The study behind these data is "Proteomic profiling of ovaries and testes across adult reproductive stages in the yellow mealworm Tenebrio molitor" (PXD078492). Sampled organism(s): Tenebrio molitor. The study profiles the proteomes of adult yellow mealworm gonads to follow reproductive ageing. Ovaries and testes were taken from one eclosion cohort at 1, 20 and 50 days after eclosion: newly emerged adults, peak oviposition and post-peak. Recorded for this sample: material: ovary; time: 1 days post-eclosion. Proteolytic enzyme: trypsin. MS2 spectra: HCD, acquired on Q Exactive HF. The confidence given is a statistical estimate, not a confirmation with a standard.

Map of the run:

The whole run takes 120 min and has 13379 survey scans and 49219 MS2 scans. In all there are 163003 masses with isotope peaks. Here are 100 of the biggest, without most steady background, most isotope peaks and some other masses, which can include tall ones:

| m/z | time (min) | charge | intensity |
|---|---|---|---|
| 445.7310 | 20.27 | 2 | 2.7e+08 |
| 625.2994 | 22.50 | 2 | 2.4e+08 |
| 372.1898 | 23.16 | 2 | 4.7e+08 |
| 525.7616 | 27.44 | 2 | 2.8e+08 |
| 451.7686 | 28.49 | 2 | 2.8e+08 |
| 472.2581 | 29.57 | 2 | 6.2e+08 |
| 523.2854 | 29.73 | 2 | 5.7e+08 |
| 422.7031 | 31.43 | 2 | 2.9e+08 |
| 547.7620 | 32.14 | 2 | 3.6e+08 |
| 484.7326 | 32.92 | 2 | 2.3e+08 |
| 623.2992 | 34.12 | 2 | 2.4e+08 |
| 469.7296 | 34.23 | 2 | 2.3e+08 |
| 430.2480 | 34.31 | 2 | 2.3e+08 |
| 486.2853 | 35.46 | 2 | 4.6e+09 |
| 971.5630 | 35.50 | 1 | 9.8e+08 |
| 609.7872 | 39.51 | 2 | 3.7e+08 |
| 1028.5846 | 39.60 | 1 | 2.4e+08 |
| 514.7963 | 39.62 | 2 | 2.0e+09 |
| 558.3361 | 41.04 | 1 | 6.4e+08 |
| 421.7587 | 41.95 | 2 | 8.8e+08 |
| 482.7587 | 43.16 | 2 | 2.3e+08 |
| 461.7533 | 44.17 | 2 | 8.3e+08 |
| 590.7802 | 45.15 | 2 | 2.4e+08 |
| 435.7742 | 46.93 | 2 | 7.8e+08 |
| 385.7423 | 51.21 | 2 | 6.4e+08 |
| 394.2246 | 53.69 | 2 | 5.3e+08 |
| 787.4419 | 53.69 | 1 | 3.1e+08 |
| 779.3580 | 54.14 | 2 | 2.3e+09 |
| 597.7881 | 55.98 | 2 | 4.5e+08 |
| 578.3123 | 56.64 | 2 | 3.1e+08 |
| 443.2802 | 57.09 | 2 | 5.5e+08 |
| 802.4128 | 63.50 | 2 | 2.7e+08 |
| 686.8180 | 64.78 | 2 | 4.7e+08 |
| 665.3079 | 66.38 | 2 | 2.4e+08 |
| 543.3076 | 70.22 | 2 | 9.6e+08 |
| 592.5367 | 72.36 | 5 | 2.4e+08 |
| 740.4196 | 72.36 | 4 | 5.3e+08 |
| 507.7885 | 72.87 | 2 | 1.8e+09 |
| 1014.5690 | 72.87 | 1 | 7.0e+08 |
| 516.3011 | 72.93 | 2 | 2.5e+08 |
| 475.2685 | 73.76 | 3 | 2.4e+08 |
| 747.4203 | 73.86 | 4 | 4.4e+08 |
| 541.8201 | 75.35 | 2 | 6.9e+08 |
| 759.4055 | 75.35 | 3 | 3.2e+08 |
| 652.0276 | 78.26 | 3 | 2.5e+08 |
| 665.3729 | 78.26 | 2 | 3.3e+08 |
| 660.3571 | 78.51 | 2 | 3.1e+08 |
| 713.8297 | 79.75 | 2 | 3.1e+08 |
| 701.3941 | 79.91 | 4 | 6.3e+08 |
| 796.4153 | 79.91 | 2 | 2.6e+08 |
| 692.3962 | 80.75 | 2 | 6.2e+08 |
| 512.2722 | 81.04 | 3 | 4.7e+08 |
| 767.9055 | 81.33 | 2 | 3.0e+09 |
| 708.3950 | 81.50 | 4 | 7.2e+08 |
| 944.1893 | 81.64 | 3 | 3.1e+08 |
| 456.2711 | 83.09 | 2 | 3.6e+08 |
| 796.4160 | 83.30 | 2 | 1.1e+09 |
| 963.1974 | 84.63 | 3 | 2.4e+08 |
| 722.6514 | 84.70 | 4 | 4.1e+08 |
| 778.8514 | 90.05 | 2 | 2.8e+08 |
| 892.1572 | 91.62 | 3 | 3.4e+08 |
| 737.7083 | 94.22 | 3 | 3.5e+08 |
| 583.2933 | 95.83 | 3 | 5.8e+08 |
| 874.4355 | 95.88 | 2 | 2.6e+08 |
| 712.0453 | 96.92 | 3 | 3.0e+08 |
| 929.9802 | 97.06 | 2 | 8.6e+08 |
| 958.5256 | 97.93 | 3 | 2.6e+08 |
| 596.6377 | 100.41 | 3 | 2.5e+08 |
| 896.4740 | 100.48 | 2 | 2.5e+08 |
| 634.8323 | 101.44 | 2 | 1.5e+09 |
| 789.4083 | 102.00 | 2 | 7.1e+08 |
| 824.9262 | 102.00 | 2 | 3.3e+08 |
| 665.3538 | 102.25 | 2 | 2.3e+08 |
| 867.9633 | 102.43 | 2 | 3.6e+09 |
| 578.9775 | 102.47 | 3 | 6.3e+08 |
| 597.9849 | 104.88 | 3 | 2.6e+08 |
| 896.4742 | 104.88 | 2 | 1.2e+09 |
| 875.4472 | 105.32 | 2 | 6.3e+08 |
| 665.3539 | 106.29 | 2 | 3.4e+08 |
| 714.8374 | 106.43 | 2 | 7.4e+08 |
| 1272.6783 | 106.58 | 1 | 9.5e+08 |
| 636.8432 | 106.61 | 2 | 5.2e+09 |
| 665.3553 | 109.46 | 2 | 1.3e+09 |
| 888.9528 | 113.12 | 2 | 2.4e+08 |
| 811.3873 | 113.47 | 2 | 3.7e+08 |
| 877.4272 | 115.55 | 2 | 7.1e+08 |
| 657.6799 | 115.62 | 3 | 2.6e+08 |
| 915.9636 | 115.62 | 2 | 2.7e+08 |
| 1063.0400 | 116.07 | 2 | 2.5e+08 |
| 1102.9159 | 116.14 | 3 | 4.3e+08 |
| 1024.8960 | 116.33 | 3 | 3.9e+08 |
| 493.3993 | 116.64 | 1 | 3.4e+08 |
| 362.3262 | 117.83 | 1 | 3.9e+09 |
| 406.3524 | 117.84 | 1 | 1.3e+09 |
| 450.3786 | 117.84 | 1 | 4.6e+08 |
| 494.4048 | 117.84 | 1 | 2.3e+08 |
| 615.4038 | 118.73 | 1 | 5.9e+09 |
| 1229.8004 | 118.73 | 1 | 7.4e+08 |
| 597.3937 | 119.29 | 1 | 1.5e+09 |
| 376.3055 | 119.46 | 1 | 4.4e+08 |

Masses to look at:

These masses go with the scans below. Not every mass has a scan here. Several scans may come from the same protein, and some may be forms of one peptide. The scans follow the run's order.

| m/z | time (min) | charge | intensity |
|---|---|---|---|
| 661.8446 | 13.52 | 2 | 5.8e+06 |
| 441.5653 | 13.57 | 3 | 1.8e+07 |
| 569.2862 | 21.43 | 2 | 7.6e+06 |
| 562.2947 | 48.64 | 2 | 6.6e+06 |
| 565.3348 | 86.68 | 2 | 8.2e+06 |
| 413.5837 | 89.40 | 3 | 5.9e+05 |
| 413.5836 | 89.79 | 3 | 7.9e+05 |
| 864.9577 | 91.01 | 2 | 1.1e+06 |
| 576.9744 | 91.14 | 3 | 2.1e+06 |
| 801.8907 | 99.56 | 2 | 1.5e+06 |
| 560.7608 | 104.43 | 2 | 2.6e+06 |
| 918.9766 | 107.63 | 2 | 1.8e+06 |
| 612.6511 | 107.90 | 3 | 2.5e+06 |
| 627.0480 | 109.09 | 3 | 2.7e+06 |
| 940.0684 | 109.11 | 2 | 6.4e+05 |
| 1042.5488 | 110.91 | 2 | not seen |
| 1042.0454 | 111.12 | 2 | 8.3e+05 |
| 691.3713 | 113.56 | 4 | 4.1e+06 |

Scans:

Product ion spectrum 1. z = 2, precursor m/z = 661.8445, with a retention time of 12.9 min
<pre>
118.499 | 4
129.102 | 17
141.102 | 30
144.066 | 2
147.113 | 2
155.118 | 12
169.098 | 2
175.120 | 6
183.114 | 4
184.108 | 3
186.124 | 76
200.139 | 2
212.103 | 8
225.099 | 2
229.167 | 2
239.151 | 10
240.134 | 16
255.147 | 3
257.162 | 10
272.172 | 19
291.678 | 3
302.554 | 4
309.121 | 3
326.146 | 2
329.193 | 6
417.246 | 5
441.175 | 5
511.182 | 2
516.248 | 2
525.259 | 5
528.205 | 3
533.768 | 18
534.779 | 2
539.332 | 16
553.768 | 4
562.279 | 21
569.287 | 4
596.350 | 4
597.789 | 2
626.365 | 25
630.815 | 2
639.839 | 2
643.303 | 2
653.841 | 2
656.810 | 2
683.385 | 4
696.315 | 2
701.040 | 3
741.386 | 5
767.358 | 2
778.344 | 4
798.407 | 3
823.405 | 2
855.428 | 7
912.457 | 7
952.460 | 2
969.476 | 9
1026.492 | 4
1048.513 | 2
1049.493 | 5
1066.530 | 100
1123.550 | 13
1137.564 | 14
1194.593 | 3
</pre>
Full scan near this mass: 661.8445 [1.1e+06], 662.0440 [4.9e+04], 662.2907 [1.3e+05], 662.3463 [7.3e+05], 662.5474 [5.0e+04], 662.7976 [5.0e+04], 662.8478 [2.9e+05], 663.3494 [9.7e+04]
Suggested sequence: [Carbamidomethyl]-KAPNNDSPAVPR
How sure: 85%
What each peak is:
y10 1066.530
b1 186.124
int(AP-CO) 141.102
y6 626.365
y2 272.172
y10++ 533.768
b2-NH3 240.134
y5 539.332
y11 1137.564
b2 257.162
b2-H2O 239.151
y9 969.476
int(PN) 212.103
y8 855.428
y1 175.120
int(PNND) 441.175
y7 741.386
y10-NH3 1049.493
y10-NH3++ 525.259
y11++ 569.287
y2-NH3 255.147
int(PNNDS) 528.205
int(PN-CO) 184.108
int(PNN) 326.146
b9 952.460
y10-H2O 1048.513
int(AP) 169.098
a2 229.167

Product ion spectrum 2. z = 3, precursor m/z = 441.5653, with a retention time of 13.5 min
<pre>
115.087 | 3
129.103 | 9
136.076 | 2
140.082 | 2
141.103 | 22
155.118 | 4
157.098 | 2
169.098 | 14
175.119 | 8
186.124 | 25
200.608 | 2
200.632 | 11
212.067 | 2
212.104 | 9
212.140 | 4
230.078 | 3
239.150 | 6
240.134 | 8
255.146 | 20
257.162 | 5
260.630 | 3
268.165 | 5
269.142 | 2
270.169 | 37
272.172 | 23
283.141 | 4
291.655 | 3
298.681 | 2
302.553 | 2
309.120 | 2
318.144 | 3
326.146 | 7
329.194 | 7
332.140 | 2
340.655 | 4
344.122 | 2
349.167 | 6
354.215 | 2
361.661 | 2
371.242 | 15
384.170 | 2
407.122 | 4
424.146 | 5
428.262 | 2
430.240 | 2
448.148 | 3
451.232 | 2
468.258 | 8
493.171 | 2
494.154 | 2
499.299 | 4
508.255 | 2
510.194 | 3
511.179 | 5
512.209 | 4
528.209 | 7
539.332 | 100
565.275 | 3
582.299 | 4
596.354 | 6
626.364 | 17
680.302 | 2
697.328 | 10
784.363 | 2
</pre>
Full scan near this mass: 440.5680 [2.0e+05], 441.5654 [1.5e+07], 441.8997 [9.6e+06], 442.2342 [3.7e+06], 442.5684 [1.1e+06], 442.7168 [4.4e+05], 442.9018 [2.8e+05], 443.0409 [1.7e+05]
Same neutral mass as scan 1, in a different charge state. The peaks in common include scan 1's b1, b2, y1, y2, y5 and y6.
Suggested sequence: [Carbamidomethyl]-KAPNNDSPAVPR
How sure: 70%
What each peak is:
y5 539.332
y5++ 270.169
b1 186.124
y2 272.172
y2-NH3 255.146
y6 626.364
y3 371.242
b3-NH3++ 169.098
b6 697.328
int(PN) 212.104
b4 468.258
b2-NH3 240.134
y1 175.119
int(PNNDS) 528.209
int(PNN) 326.146
b6++ 349.167
b2-H2O 239.150
int(PAV) 268.165
b2 257.162
b5-NH3++ 283.141
b6-NH3++ 340.655
b5 582.299
b5-NH3 565.275
int(ND) 230.078
b5++ 291.655
b7-NH3++ 384.170
b3 354.215
b7 784.363
int(NND) 344.122
b4-NH3 451.232
b6-NH3 680.302

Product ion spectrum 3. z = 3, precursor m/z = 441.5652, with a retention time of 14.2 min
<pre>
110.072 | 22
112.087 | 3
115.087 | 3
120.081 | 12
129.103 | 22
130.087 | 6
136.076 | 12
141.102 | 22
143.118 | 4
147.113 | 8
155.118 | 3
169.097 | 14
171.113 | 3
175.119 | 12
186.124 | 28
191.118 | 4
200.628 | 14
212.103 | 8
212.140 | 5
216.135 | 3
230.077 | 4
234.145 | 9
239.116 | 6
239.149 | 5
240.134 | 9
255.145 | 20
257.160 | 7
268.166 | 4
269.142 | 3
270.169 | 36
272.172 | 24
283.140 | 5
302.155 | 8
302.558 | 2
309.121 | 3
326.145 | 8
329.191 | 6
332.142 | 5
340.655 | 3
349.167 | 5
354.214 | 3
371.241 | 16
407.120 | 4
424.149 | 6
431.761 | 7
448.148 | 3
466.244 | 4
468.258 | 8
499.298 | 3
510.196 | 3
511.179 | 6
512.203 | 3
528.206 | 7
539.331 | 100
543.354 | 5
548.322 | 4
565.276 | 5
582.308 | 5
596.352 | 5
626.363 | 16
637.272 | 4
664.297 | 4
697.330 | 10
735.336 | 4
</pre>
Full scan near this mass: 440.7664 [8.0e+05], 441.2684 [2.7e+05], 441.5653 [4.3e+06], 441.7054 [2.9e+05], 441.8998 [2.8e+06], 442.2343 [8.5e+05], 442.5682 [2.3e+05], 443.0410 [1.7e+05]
The same neutral mass as scan 1, at another charge. Shared peaks include scan 1's b1, b2, y1, y2, y5 and y6.
Suggested sequence: [Carbamidomethyl]-KAPNNDSPAVPR
How sure: 70%
What each peak is:
y5 539.331
y5++ 270.169
b1 186.124
y2 272.172
y2-NH3 255.145
y3 371.241
y6 626.363
b3-NH3++ 169.097
y1 175.119
b6 697.330
b2-NH3 240.134
int(PN) 212.103
b4 468.258
int(PNN) 326.145
int(PNNDS) 528.206
b2 257.160
b6++ 349.167
b2-H2O 239.149
b5-NH3 565.276
b5-NH3++ 283.140
int(AV-CO) 143.118
int(PAV) 268.166
int(ND) 230.077
b6-NH3++ 340.655
immonium R-NH3 112.087
b3 354.214
int(AV) 171.113

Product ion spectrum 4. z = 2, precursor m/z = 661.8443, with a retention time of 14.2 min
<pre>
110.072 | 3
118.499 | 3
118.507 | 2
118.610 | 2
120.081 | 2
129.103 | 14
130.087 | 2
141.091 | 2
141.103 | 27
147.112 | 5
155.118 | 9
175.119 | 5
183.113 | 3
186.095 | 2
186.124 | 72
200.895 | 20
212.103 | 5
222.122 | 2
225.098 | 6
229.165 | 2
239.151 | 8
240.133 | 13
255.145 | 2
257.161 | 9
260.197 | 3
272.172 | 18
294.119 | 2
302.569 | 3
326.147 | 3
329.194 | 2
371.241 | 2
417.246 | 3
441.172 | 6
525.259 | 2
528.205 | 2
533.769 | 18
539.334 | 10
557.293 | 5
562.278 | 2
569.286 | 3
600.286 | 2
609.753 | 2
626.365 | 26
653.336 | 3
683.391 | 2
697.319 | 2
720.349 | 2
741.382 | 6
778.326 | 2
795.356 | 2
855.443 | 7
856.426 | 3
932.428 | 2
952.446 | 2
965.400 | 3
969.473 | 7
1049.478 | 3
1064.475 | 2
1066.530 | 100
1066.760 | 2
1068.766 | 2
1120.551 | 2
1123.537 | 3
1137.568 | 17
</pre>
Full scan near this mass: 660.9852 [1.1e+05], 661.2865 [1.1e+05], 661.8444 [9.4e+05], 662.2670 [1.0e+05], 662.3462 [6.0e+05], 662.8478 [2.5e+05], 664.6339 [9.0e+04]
Same precursor as scan 1. The peaks in common include scan 1's y6, y7, y8, y9, y10, y10++, y11 and y11++.
Suggested sequence: [Carbamidomethyl]-KAPNNDSPAVPR
How sure: 85%
Lower-ranked matches: K[Carbamidomethyl]APNNDSPAVPR (confidence 5%)
What each peak is for the first candidate:
y10 1066.530
b1 186.124
y6 626.365
y10++ 533.769
y2 272.172
y11 1137.568
b2-NH3 240.133
y5 539.334
b2 257.161
b2-H2O 239.151
y8 855.443
y9 969.473
int(PNND) 441.172
y7 741.382
int(PN) 212.103
y1 175.119
y11++ 569.286
int(PNN) 326.147
parent-NH3++ 653.336
y10-NH3++ 525.259
a2 229.165
y2-NH3 255.145
y3 371.241
b9 952.446
b6 697.319
int(PNNDS) 528.205
y11-NH3 1120.551

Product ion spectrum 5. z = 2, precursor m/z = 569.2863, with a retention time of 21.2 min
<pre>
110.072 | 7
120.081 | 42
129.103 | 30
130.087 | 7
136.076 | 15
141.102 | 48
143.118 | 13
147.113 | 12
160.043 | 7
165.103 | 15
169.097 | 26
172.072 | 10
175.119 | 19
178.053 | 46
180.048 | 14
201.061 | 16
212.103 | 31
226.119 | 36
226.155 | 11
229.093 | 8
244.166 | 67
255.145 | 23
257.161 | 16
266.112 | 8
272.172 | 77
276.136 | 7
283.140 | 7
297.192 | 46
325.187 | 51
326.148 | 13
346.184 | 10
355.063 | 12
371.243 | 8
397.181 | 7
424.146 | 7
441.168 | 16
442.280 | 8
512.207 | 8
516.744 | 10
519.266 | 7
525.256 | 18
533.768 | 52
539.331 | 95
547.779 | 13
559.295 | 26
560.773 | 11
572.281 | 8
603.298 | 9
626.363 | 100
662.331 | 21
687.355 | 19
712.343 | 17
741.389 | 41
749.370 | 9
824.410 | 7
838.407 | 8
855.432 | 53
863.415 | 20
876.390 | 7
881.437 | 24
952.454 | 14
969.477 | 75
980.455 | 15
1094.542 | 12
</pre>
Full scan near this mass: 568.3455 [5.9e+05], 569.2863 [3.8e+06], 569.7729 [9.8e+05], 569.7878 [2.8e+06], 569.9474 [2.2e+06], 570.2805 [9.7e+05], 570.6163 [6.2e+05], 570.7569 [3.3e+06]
Against scan 4, the neutral mass is about 185.12 Da lighter. Recurring here: scan 4's y2, y3, y5, y6, y7, y8, y9 and y10++. Shifted by that mass: that scan's b6 to 512.207 (b5 here).
Suggested sequence: APNNDSPAVPR
How sure: 99%
What each peak is:
y6 626.363
y5 539.331
y2 272.172
y9 969.477
y8 855.432
y10++ 533.768
a2 141.102
y7 741.389
int(PN) 212.103
b2 169.097
a3 255.145
y1 175.119
y10-NH3++ 525.256
y9-NH3 952.454
int(PNN) 326.148
parent-NH3++ 560.773
b3-NH3 266.112
y4 442.280
b5 512.207
y3 371.243
y8-NH3 838.407
int(NN) 229.093
b3 283.140
b4 397.181

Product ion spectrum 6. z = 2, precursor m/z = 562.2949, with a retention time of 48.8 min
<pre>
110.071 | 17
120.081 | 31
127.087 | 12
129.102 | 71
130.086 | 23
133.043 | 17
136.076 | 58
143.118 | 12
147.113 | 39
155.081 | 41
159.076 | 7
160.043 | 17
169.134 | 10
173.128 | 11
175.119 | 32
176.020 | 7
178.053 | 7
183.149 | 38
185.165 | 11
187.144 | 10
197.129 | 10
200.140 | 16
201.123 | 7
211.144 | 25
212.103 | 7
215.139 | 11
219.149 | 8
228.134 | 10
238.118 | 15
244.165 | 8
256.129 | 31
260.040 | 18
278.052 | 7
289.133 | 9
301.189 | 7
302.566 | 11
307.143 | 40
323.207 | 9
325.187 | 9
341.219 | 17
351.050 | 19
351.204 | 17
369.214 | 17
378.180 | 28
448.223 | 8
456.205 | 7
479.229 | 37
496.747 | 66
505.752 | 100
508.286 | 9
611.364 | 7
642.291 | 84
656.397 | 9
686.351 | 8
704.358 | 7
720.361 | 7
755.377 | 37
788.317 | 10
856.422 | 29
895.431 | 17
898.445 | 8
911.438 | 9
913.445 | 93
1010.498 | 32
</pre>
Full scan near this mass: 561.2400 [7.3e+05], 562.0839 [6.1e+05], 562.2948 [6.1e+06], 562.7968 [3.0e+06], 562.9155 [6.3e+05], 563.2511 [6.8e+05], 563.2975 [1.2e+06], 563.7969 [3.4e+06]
Suggested sequence: LPGTIYTAC[Carbamidomethyl]K
How sure: 99%
What each peak is:
y9++ 505.752
y8 913.445
y5 642.291
y1-H2O 129.102
y9-H2O++ 496.747
immonium Y 136.076
int(PG) 155.081
y2 307.143
y1 147.113
a2 183.149
y4 479.229
y6 755.377
y9 1010.498
int(PGT) 256.129
y7 856.422
y3 378.180
b2 211.144
y1-NH3 130.086
immonium C(cam) 133.043
b4 369.214
y8-H2O 895.431
b4-H2O 351.204
a4 341.219
int(PGT-H2O) 238.118
int(PG-CO) 127.087
int(TI) 215.139
int(TI-H2O) 197.129
int(TI-CO) 187.144
y2-H2O 289.133
y8-H2O++ 448.223
int(GT) 159.076

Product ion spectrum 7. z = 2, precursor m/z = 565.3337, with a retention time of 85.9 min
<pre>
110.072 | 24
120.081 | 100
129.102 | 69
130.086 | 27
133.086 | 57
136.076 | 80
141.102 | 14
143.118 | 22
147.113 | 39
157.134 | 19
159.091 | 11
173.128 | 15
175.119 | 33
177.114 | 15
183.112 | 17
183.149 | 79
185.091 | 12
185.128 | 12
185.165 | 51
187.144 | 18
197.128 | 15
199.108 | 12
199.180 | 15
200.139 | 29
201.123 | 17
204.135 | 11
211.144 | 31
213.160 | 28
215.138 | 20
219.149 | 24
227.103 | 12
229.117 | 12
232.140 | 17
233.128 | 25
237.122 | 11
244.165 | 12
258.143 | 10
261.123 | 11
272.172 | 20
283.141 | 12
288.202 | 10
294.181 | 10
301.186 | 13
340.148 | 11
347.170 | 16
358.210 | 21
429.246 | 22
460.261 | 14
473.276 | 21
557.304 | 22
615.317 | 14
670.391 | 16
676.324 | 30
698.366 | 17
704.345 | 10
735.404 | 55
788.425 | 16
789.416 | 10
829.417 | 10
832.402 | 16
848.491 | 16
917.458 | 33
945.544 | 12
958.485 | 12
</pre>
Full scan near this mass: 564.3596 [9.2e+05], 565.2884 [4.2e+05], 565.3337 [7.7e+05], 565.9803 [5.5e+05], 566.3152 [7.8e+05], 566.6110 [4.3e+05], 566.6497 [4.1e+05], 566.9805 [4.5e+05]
Suggested sequence: IAPIFQAIEK
How sure: 98%
What each peak is:
immonium F 120.081
y1-H2O 129.102
y6 735.404
y1 147.113
y1-NH3 130.086
int(PIFQA) 557.304
int(PIF) 358.210
y8++ 473.276
a2 157.134
b6 670.391
y7 848.491
int(FQA) 347.170
y8 945.544
b2 185.128
y2-H2O 258.143

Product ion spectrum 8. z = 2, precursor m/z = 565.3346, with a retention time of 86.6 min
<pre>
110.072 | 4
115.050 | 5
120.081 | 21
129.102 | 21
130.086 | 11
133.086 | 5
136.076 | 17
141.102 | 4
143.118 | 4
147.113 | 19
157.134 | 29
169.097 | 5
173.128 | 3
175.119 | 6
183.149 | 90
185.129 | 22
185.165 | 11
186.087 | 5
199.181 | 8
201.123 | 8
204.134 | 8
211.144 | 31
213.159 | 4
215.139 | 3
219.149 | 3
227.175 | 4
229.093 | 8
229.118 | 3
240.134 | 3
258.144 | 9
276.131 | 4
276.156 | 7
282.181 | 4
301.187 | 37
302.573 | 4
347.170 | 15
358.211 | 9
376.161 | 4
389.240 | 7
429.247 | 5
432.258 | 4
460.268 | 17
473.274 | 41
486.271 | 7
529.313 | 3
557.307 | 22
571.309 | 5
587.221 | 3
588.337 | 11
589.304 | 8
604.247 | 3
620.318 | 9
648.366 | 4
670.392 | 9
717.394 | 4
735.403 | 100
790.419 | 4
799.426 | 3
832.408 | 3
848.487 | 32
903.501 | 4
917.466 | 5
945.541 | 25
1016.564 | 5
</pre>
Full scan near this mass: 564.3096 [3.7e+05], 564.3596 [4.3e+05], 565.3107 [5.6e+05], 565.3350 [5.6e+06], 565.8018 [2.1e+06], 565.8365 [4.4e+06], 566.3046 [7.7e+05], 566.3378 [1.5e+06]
The same precursor as scan 7. The peaks in common include that scan's b2, b6, y1, y6, y7, y8 and y8++.
Suggested sequence: IAPIFQAIEK
How sure: 99%
What each peak is:
y6 735.403
int(PI-CO) 183.149
y8++ 473.274
y7 848.487
int(PI) 211.144
a2 157.134
y8 945.541
int(PIFQA) 557.307
b2 185.129
immonium F 120.081
y1-H2O 129.102
y1 147.113
int(FQA) 347.170
y5 588.337
y1-NH3 130.086
int(PIF) 358.211
b6 670.392
y2-H2O 258.144
int(PIFQ) 486.271
y3 389.240
y2 276.156
y5-NH3 571.309
int(APIF) 429.247
int(AP) 169.097
b3 282.181
int(AP-CO) 141.102
y6-H2O 717.394

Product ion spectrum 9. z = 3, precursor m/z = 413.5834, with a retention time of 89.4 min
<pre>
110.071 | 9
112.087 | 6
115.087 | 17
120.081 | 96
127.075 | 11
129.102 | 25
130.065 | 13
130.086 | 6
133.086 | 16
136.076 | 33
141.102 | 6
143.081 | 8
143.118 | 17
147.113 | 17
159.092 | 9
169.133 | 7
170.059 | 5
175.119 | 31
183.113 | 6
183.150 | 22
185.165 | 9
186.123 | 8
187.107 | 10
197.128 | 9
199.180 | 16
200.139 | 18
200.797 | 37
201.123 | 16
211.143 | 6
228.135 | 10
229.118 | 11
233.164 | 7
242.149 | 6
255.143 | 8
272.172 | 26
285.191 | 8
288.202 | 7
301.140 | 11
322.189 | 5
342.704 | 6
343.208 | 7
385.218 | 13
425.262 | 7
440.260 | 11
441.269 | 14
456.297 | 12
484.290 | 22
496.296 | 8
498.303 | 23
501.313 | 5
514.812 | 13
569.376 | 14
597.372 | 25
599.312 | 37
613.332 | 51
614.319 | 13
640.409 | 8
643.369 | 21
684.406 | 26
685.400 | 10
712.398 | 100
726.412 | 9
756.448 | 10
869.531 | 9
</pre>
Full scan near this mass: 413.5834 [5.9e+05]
Suggested sequence: AAVQLIFAHLR
How sure: 99%
What each peak is:
immonium F 120.081
y1 175.119
y5 643.369
a2 115.087
y6 756.448
immonium H 110.071
y7 869.531
b7-NH3 726.412
y4 496.296
b2 143.081
y3 425.262
y2 288.202
b3 242.149
immonium R-NH3 112.087
y5++ 322.189

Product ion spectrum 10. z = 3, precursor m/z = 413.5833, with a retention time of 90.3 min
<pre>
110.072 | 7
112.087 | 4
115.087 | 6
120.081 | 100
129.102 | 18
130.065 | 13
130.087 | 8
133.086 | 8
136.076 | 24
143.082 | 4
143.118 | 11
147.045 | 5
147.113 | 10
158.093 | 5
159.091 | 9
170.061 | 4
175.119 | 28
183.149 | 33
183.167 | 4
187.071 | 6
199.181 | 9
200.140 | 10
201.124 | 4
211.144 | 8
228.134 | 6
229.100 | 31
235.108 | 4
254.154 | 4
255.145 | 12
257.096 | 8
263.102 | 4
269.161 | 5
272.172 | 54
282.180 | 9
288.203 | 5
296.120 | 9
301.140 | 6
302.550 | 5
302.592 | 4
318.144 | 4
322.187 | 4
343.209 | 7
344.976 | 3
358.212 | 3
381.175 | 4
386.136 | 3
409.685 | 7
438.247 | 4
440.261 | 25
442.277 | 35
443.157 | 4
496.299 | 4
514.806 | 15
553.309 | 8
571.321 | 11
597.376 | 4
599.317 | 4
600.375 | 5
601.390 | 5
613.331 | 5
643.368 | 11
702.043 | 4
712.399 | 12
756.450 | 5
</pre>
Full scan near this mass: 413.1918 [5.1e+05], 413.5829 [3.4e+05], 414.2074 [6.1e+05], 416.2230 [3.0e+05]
The same precursor as scan 9. Recurring here: that scan's b2, y1, y2, y4, y5, y5++ and y6.
Suggested sequence: AAVQLIFAHLR
How sure: 98%
What each peak is:
immonium F 120.081
y1 175.119
y5 643.368
immonium H 110.072
a2 115.087
y6 756.450
y1-NH3 158.093
y2 288.203
y5++ 322.187
immonium R-NH3 112.087
y4 496.299
b2 143.082

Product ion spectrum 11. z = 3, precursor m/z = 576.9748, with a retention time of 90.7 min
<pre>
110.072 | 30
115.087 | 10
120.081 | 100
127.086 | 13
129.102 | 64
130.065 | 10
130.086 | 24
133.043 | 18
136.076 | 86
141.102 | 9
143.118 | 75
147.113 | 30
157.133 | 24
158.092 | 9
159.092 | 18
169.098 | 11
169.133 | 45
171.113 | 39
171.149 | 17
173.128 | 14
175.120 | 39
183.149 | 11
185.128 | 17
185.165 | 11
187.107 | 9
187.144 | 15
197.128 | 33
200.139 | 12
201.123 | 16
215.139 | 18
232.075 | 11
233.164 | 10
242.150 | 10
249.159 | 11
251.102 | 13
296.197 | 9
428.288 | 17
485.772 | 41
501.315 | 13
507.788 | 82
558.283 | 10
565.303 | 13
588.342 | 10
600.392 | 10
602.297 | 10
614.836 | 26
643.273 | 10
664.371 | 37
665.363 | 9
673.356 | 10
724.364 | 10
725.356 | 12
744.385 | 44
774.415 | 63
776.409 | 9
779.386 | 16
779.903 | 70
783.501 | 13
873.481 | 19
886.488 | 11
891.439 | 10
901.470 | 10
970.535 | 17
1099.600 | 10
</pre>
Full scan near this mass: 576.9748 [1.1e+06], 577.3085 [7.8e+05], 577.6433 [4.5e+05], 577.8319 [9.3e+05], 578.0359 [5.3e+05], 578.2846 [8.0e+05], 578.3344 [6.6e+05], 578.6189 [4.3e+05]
Suggested sequence: GLAC[Carbamidomethyl]VVDVRDELQVR
How sure: 99%
What each peak is:
y8++ 507.788
a2 143.118
y13++ 779.903
y12++ 744.385
b2 171.113
y1 175.120
y11++ 664.371
y10++ 614.836
immonium C(cam) 133.043
y9++ 565.303
b3 242.150
y1-NH3 158.092

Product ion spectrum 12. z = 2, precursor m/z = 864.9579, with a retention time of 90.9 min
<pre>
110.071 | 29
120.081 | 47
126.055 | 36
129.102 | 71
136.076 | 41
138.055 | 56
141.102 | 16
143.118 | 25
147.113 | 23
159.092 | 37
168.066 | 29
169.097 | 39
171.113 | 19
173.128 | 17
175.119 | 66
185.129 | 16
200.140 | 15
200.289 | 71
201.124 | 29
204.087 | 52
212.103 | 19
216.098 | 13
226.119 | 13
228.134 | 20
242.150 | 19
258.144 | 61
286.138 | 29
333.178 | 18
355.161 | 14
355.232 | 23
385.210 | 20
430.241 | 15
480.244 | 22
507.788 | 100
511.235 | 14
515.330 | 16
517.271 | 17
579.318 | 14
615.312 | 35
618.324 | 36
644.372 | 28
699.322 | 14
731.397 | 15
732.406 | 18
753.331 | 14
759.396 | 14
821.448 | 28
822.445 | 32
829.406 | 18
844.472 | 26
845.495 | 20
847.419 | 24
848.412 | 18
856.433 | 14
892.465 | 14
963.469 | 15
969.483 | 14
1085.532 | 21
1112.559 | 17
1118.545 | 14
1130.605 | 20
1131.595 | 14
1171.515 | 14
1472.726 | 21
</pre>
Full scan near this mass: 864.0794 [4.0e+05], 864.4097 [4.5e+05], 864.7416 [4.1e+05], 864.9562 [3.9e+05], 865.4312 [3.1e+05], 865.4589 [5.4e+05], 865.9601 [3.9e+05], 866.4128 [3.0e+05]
Same neutral mass as scan 11, at another charge and at about the same time. Shared peaks include that scan's b2, b3, y1 and y8++.
Suggested sequence: GLAC[Carbamidomethyl]VVDVRDELQVR
How sure: 99%
What each peak is:
y8++ 507.788
y1 175.119
y5 644.372
a2 143.118
b10 1085.532
b2 171.113
b3 242.150
y9-NH3 1112.559
y4 515.330
y6 759.396

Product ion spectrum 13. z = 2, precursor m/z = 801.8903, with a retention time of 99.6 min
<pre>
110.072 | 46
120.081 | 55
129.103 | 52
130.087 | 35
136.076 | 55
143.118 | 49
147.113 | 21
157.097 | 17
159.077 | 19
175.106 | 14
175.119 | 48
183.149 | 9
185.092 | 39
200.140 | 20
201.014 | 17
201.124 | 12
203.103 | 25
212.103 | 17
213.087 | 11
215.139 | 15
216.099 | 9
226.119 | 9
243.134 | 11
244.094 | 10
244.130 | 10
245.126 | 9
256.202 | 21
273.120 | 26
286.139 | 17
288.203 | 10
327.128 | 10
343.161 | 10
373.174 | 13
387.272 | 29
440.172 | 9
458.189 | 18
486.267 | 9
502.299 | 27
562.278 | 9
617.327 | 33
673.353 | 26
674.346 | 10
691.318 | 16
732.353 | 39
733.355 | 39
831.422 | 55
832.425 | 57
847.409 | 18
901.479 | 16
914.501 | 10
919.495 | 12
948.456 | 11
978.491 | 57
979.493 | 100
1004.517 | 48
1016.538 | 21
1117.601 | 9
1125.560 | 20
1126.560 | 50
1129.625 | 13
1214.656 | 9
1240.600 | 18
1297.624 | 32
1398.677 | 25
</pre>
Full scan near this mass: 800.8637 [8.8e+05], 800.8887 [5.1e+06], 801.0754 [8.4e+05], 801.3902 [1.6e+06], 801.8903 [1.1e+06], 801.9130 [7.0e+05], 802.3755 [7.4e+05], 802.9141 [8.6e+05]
Suggested sequence: TTTGNFFVDDDVLR via the M+3 peak
How sure: 90%
Lower-ranked matches: TTTGN[Deamidated]FFVDDDVLR via the M+2 peak (confidence 5%)
What each peak is for the first candidate:
y8 isotope 979.493
y7 isotope 832.425
y8 978.491
y7 831.422
immonium F 120.081
y9 isotope 1126.560
y1 175.119
y6 isotope 733.355
y6 732.353
b2-H2O 185.092
y5 617.327
y3 387.272
y4 502.299
int(TGN) 273.120
b2 203.103
y9 1125.560
b5-NH3 458.189
b3-H2O 286.139
a2 175.106
b4-H2O 343.161
y2 288.203

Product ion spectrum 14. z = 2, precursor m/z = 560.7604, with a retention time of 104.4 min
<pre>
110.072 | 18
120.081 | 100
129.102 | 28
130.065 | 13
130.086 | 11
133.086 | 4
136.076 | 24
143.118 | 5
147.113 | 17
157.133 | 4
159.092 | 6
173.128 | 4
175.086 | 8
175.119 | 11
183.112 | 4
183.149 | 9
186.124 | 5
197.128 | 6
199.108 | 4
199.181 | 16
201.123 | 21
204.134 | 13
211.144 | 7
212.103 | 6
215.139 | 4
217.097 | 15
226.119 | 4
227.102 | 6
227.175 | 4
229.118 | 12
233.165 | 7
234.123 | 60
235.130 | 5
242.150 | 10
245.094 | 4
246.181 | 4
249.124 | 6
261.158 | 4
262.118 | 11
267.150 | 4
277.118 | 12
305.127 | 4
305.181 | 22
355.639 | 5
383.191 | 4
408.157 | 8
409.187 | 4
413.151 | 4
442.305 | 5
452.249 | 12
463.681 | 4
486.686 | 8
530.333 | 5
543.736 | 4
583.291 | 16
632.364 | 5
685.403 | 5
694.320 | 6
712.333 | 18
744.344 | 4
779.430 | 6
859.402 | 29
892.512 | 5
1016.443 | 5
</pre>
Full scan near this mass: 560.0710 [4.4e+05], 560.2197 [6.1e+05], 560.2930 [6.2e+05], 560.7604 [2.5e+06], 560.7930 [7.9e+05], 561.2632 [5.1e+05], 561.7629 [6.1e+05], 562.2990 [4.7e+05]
Suggested sequence: NFFEMFTGK
How sure: 99%
What each peak is:
immonium F 120.081
a2 234.123
y7 859.402
y1-H2O 129.102
y3 305.181
y6 712.333
y1 147.113
y5 583.291
y2 204.134
int(FE) 277.118
y4 452.249
y1-NH3 130.086
b2 262.118
int(FEM) 408.157
y6-H2O 694.320
int(FT) 249.124
y2-H2O 186.124
b3 409.187
b2-NH3 245.094

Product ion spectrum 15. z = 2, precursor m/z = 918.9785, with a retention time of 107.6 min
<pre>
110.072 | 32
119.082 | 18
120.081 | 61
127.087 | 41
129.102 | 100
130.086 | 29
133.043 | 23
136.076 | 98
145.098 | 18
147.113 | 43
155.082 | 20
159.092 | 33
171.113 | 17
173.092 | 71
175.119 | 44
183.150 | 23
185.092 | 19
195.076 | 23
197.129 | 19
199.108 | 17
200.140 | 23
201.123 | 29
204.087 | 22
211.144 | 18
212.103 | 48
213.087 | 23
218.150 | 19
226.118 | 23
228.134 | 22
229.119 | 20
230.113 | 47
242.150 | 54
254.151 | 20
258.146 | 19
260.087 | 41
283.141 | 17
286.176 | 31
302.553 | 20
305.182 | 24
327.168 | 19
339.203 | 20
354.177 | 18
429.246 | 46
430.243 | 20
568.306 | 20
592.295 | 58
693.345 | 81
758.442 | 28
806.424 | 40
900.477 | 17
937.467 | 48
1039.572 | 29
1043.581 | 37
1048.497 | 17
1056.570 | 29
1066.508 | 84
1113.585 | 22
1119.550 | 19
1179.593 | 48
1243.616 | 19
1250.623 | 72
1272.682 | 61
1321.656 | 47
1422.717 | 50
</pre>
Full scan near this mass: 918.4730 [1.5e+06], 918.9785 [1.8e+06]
Suggested sequence: TAIQTAAIEMLTGTESAK via the M+1 peak
How sure: 99%
What each peak is:
y1-H2O 129.102
y10 1066.508
y7 693.345
y12 1250.623
b2 173.092
y6 592.295
y14 1422.717
y11 1179.593
y9 937.467
y13 1321.656
y1 147.113
y8 806.424
b3 286.176
y1-NH3 130.086
y2-NH3 201.123
y3 305.182
y2-H2O 200.140
b6-H2O 568.306
b2-H2O 155.082
y2 218.150
a2 145.098
y10-H2O 1048.497

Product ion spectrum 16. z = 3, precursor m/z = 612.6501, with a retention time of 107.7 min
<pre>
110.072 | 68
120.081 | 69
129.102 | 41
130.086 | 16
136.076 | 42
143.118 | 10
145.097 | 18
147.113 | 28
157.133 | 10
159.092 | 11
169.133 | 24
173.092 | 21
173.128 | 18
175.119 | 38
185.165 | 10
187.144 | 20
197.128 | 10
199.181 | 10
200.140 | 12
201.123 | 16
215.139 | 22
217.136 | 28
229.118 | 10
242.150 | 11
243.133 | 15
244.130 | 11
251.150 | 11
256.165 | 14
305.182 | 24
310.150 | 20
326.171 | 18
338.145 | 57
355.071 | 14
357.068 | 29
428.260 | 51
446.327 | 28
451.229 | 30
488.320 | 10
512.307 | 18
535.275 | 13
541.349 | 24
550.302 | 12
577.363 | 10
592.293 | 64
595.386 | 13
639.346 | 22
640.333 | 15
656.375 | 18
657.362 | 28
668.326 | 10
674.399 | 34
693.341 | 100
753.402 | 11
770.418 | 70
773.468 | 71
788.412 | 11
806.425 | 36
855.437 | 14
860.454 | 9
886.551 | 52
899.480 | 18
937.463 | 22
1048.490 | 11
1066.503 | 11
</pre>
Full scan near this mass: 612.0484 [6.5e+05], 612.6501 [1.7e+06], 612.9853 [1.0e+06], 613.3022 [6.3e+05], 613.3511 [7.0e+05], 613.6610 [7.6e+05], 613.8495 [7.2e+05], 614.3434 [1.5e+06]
Suggested sequence: TAIQTAAIEMLTGTESAK
How sure: 99%
What each peak is:
y7 693.341
y6 592.293
y1-H2O 129.102
y8 806.425
y1 147.113
b7 657.362
y3 305.182
b7-H2O 639.346
y9 937.463
b2 173.092
a2 145.097
b9 899.480
y2-NH3 201.123
y1-NH3 130.086
b7-NH3 640.333
int(AAI) 256.165
y5 535.275
y2-H2O 200.140
int(TAA) 244.130
y8-H2O 788.412
y10-H2O 1048.490
y10 1066.503

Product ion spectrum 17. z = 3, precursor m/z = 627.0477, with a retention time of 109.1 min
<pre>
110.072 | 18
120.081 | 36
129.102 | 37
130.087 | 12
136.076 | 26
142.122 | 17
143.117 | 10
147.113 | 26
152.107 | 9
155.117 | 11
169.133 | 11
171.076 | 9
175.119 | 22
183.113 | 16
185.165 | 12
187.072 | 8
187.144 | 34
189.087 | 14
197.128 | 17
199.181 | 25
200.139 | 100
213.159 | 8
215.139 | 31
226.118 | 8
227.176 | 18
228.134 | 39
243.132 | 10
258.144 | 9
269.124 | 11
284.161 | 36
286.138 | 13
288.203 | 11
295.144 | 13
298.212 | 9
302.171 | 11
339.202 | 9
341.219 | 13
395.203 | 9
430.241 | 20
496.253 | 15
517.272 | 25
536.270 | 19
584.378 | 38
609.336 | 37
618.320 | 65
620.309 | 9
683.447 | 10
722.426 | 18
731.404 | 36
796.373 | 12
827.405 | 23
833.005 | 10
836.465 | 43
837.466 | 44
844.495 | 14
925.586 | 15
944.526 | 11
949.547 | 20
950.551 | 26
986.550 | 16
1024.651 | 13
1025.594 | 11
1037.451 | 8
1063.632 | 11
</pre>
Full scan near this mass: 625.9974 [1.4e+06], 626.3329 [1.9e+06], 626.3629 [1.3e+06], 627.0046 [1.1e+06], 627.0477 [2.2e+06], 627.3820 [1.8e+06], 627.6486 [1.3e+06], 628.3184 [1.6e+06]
Suggested sequence: LTGEVLEIVNKVPQLVK
How sure: 90%
What each peak is:
b8-H2O 837.466
y5 584.378
y1-H2O 129.102
a2 187.144
b2 215.139
y1 147.113
b2-H2O 197.128
y8 925.586
y9 1024.651
y1-NH3 130.087
y6 683.447
y15++ 833.005

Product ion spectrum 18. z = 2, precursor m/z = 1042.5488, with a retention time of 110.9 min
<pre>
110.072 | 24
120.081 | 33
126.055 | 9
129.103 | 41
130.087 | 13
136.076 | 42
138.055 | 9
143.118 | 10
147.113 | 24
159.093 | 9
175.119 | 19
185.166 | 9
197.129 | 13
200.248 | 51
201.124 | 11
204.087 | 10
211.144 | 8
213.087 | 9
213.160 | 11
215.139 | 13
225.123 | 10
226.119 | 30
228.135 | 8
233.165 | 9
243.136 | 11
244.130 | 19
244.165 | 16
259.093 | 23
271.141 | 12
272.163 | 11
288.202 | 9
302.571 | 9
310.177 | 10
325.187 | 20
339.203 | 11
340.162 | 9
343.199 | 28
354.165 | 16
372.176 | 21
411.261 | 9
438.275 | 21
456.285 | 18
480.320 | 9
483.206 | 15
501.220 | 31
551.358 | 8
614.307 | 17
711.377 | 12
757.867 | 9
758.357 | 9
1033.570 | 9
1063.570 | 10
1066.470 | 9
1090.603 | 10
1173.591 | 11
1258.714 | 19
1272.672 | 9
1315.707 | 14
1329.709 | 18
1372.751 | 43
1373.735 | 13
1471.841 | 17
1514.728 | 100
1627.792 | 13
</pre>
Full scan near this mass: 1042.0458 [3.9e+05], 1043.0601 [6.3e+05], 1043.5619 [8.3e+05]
Suggested sequence: AATVLLPEDNQWELTNLR via the M+1 peak
How sure: 90%
What each peak is:
y12 1514.728
b3-H2O 226.119
b4 343.199
b5-H2O 438.275
b4-H2O 325.187
y1 175.119
b3 244.130
b5 456.285
int(ATV) 272.163
y9 1173.591
immonium W 159.093
y12++ 757.867
y2 288.202
b6-H2O 551.358

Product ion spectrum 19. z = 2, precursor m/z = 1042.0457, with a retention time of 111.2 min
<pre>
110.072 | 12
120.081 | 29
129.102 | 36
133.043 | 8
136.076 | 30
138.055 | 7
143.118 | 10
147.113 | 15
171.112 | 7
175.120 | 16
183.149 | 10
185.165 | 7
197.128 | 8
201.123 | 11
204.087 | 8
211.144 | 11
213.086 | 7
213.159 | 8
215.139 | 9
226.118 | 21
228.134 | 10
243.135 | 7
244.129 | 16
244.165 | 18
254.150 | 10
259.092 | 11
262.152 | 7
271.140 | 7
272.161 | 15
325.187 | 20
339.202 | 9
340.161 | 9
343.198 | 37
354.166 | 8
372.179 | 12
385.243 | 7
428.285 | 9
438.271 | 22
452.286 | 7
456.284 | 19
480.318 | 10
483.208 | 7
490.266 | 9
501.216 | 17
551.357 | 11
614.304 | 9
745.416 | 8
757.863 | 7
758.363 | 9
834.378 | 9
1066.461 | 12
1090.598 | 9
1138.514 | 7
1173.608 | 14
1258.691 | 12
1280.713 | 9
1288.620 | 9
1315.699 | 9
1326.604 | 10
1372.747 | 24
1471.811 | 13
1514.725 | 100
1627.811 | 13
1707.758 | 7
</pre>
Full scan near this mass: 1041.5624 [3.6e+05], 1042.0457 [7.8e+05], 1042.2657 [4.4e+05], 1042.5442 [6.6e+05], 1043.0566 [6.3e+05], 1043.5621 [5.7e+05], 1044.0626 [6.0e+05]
Suggested sequence: AATVLLPEDNQWELTNLR
How sure: 90%
What each peak is:
y12 1514.725
b4 343.198
b5-H2O 438.271
b3-H2O 226.118
b4-H2O 325.187
b5 456.284
b3 244.129
y1 175.120
int(ATV) 272.161
y9 1173.608
y13 1627.811
b6-H2O 551.357
int(ATV-H2O) 254.150
y12++ isotope 758.363
a5 428.285
y10 1288.620
y6 745.416
y12++ 757.863
int(ATVL) 385.243

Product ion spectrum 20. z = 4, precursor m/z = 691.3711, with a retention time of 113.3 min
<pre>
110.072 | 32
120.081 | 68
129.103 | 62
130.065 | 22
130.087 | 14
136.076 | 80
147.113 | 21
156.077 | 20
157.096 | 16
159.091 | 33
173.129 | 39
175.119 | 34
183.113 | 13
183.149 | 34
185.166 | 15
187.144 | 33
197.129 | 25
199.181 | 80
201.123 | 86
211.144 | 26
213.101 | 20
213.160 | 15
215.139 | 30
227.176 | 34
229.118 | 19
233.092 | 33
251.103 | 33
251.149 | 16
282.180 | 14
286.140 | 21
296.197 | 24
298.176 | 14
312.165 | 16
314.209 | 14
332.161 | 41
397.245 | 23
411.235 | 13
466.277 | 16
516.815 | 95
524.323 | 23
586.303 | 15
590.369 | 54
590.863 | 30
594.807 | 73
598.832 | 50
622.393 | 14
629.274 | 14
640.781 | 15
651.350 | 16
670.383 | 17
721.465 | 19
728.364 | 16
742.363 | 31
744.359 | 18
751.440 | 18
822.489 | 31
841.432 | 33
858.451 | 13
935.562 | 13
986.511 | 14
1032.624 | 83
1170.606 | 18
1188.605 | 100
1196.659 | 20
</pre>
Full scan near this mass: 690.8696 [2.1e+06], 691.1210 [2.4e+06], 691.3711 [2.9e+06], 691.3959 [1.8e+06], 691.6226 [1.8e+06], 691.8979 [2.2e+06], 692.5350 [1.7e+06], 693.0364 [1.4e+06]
Suggested sequence: not identified

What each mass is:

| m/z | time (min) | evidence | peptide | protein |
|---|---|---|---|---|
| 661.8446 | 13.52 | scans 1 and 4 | [Carbamidomethyl]-KAPNNDSPAVPR | AD1 |
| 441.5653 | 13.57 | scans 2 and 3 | [Carbamidomethyl]-KAPNNDSPAVPR (uncertain) | AD1, if the peptide is right |
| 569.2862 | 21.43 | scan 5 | APNNDSPAVPR | AD1 |
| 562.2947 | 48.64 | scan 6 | LPGTIYTAC[Carbamidomethyl]K | GPI inositol-deacylase (A0A8J6HG45) |
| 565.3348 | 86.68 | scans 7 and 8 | IAPIFQAIEK | GPI inositol-deacylase (A0A8J6HG45) |
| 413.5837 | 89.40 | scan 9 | AAVQLIFAHLR | Dynein heavy chain, cytoplasmic (A0A8J6HPC7) |
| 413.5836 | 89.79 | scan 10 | AAVQLIFAHLR | Dynein heavy chain, cytoplasmic (A0A8J6HPC7) |
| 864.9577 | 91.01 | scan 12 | GLAC[Carbamidomethyl]VVDVRDELQVR | GPI inositol-deacylase (A0A8J6HG45) |
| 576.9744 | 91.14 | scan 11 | GLAC[Carbamidomethyl]VVDVRDELQVR | GPI inositol-deacylase (A0A8J6HG45) |
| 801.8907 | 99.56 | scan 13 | TTTGNFFVDDDVLR via the M+3 peak | GPI inositol-deacylase (A0A8J6HG45) |
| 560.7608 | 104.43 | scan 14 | NFFEMFTGK | GPI inositol-deacylase (A0A8J6HG45) |
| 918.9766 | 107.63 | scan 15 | TAIQTAAIEMLTGTESAK via the M+1 peak | GPI inositol-deacylase (A0A8J6HG45) |
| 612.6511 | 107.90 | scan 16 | TAIQTAAIEMLTGTESAK | GPI inositol-deacylase (A0A8J6HG45) |
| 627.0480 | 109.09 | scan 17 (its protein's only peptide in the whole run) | LTGEVLEIVNKVPQLVK | Band 7 domain-containing protein (A0A8J6L8S7) (rests on one peptide) |
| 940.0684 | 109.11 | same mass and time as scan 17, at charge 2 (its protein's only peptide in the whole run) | LTGEVLEIVNKVPQLVK | Band 7 domain-containing protein (A0A8J6L8S7) (rests on one peptide) |
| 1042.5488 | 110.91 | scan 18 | AATVLLPEDNQWELTNLR via the M+1 peak | Dynein heavy chain, cytoplasmic (A0A8J6HPC7) |
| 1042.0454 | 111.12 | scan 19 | AATVLLPEDNQWELTNLR | Dynein heavy chain, cytoplasmic (A0A8J6HPC7) |
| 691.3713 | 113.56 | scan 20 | unassigned | - |

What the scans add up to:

- Scans 1, 4 and 5: 2 peptides of D1 protein (AD1, Q27019). These scans cover residues 238-249 of its 280 residues. Scans 2 and 3 may belong here too.
- Scans 6, 7, 8, 11, 12, 13, 14, 15 and 16: 6 peptides of GPI inositol-deacylase (GEV33_009789, A0A8J6HG45). These scans cover residues 313-322, 331-345, 463-480, 502-515, 567-576 and 632-640 of its 2682 residues.
- Scans 9, 10, 18 and 19: 2 peptides of Dynein heavy chain, cytoplasmic (GEV33_004903, A0A8J6HPC7). These scans cover residues 478-495 and 801-811 of its 3467 residues.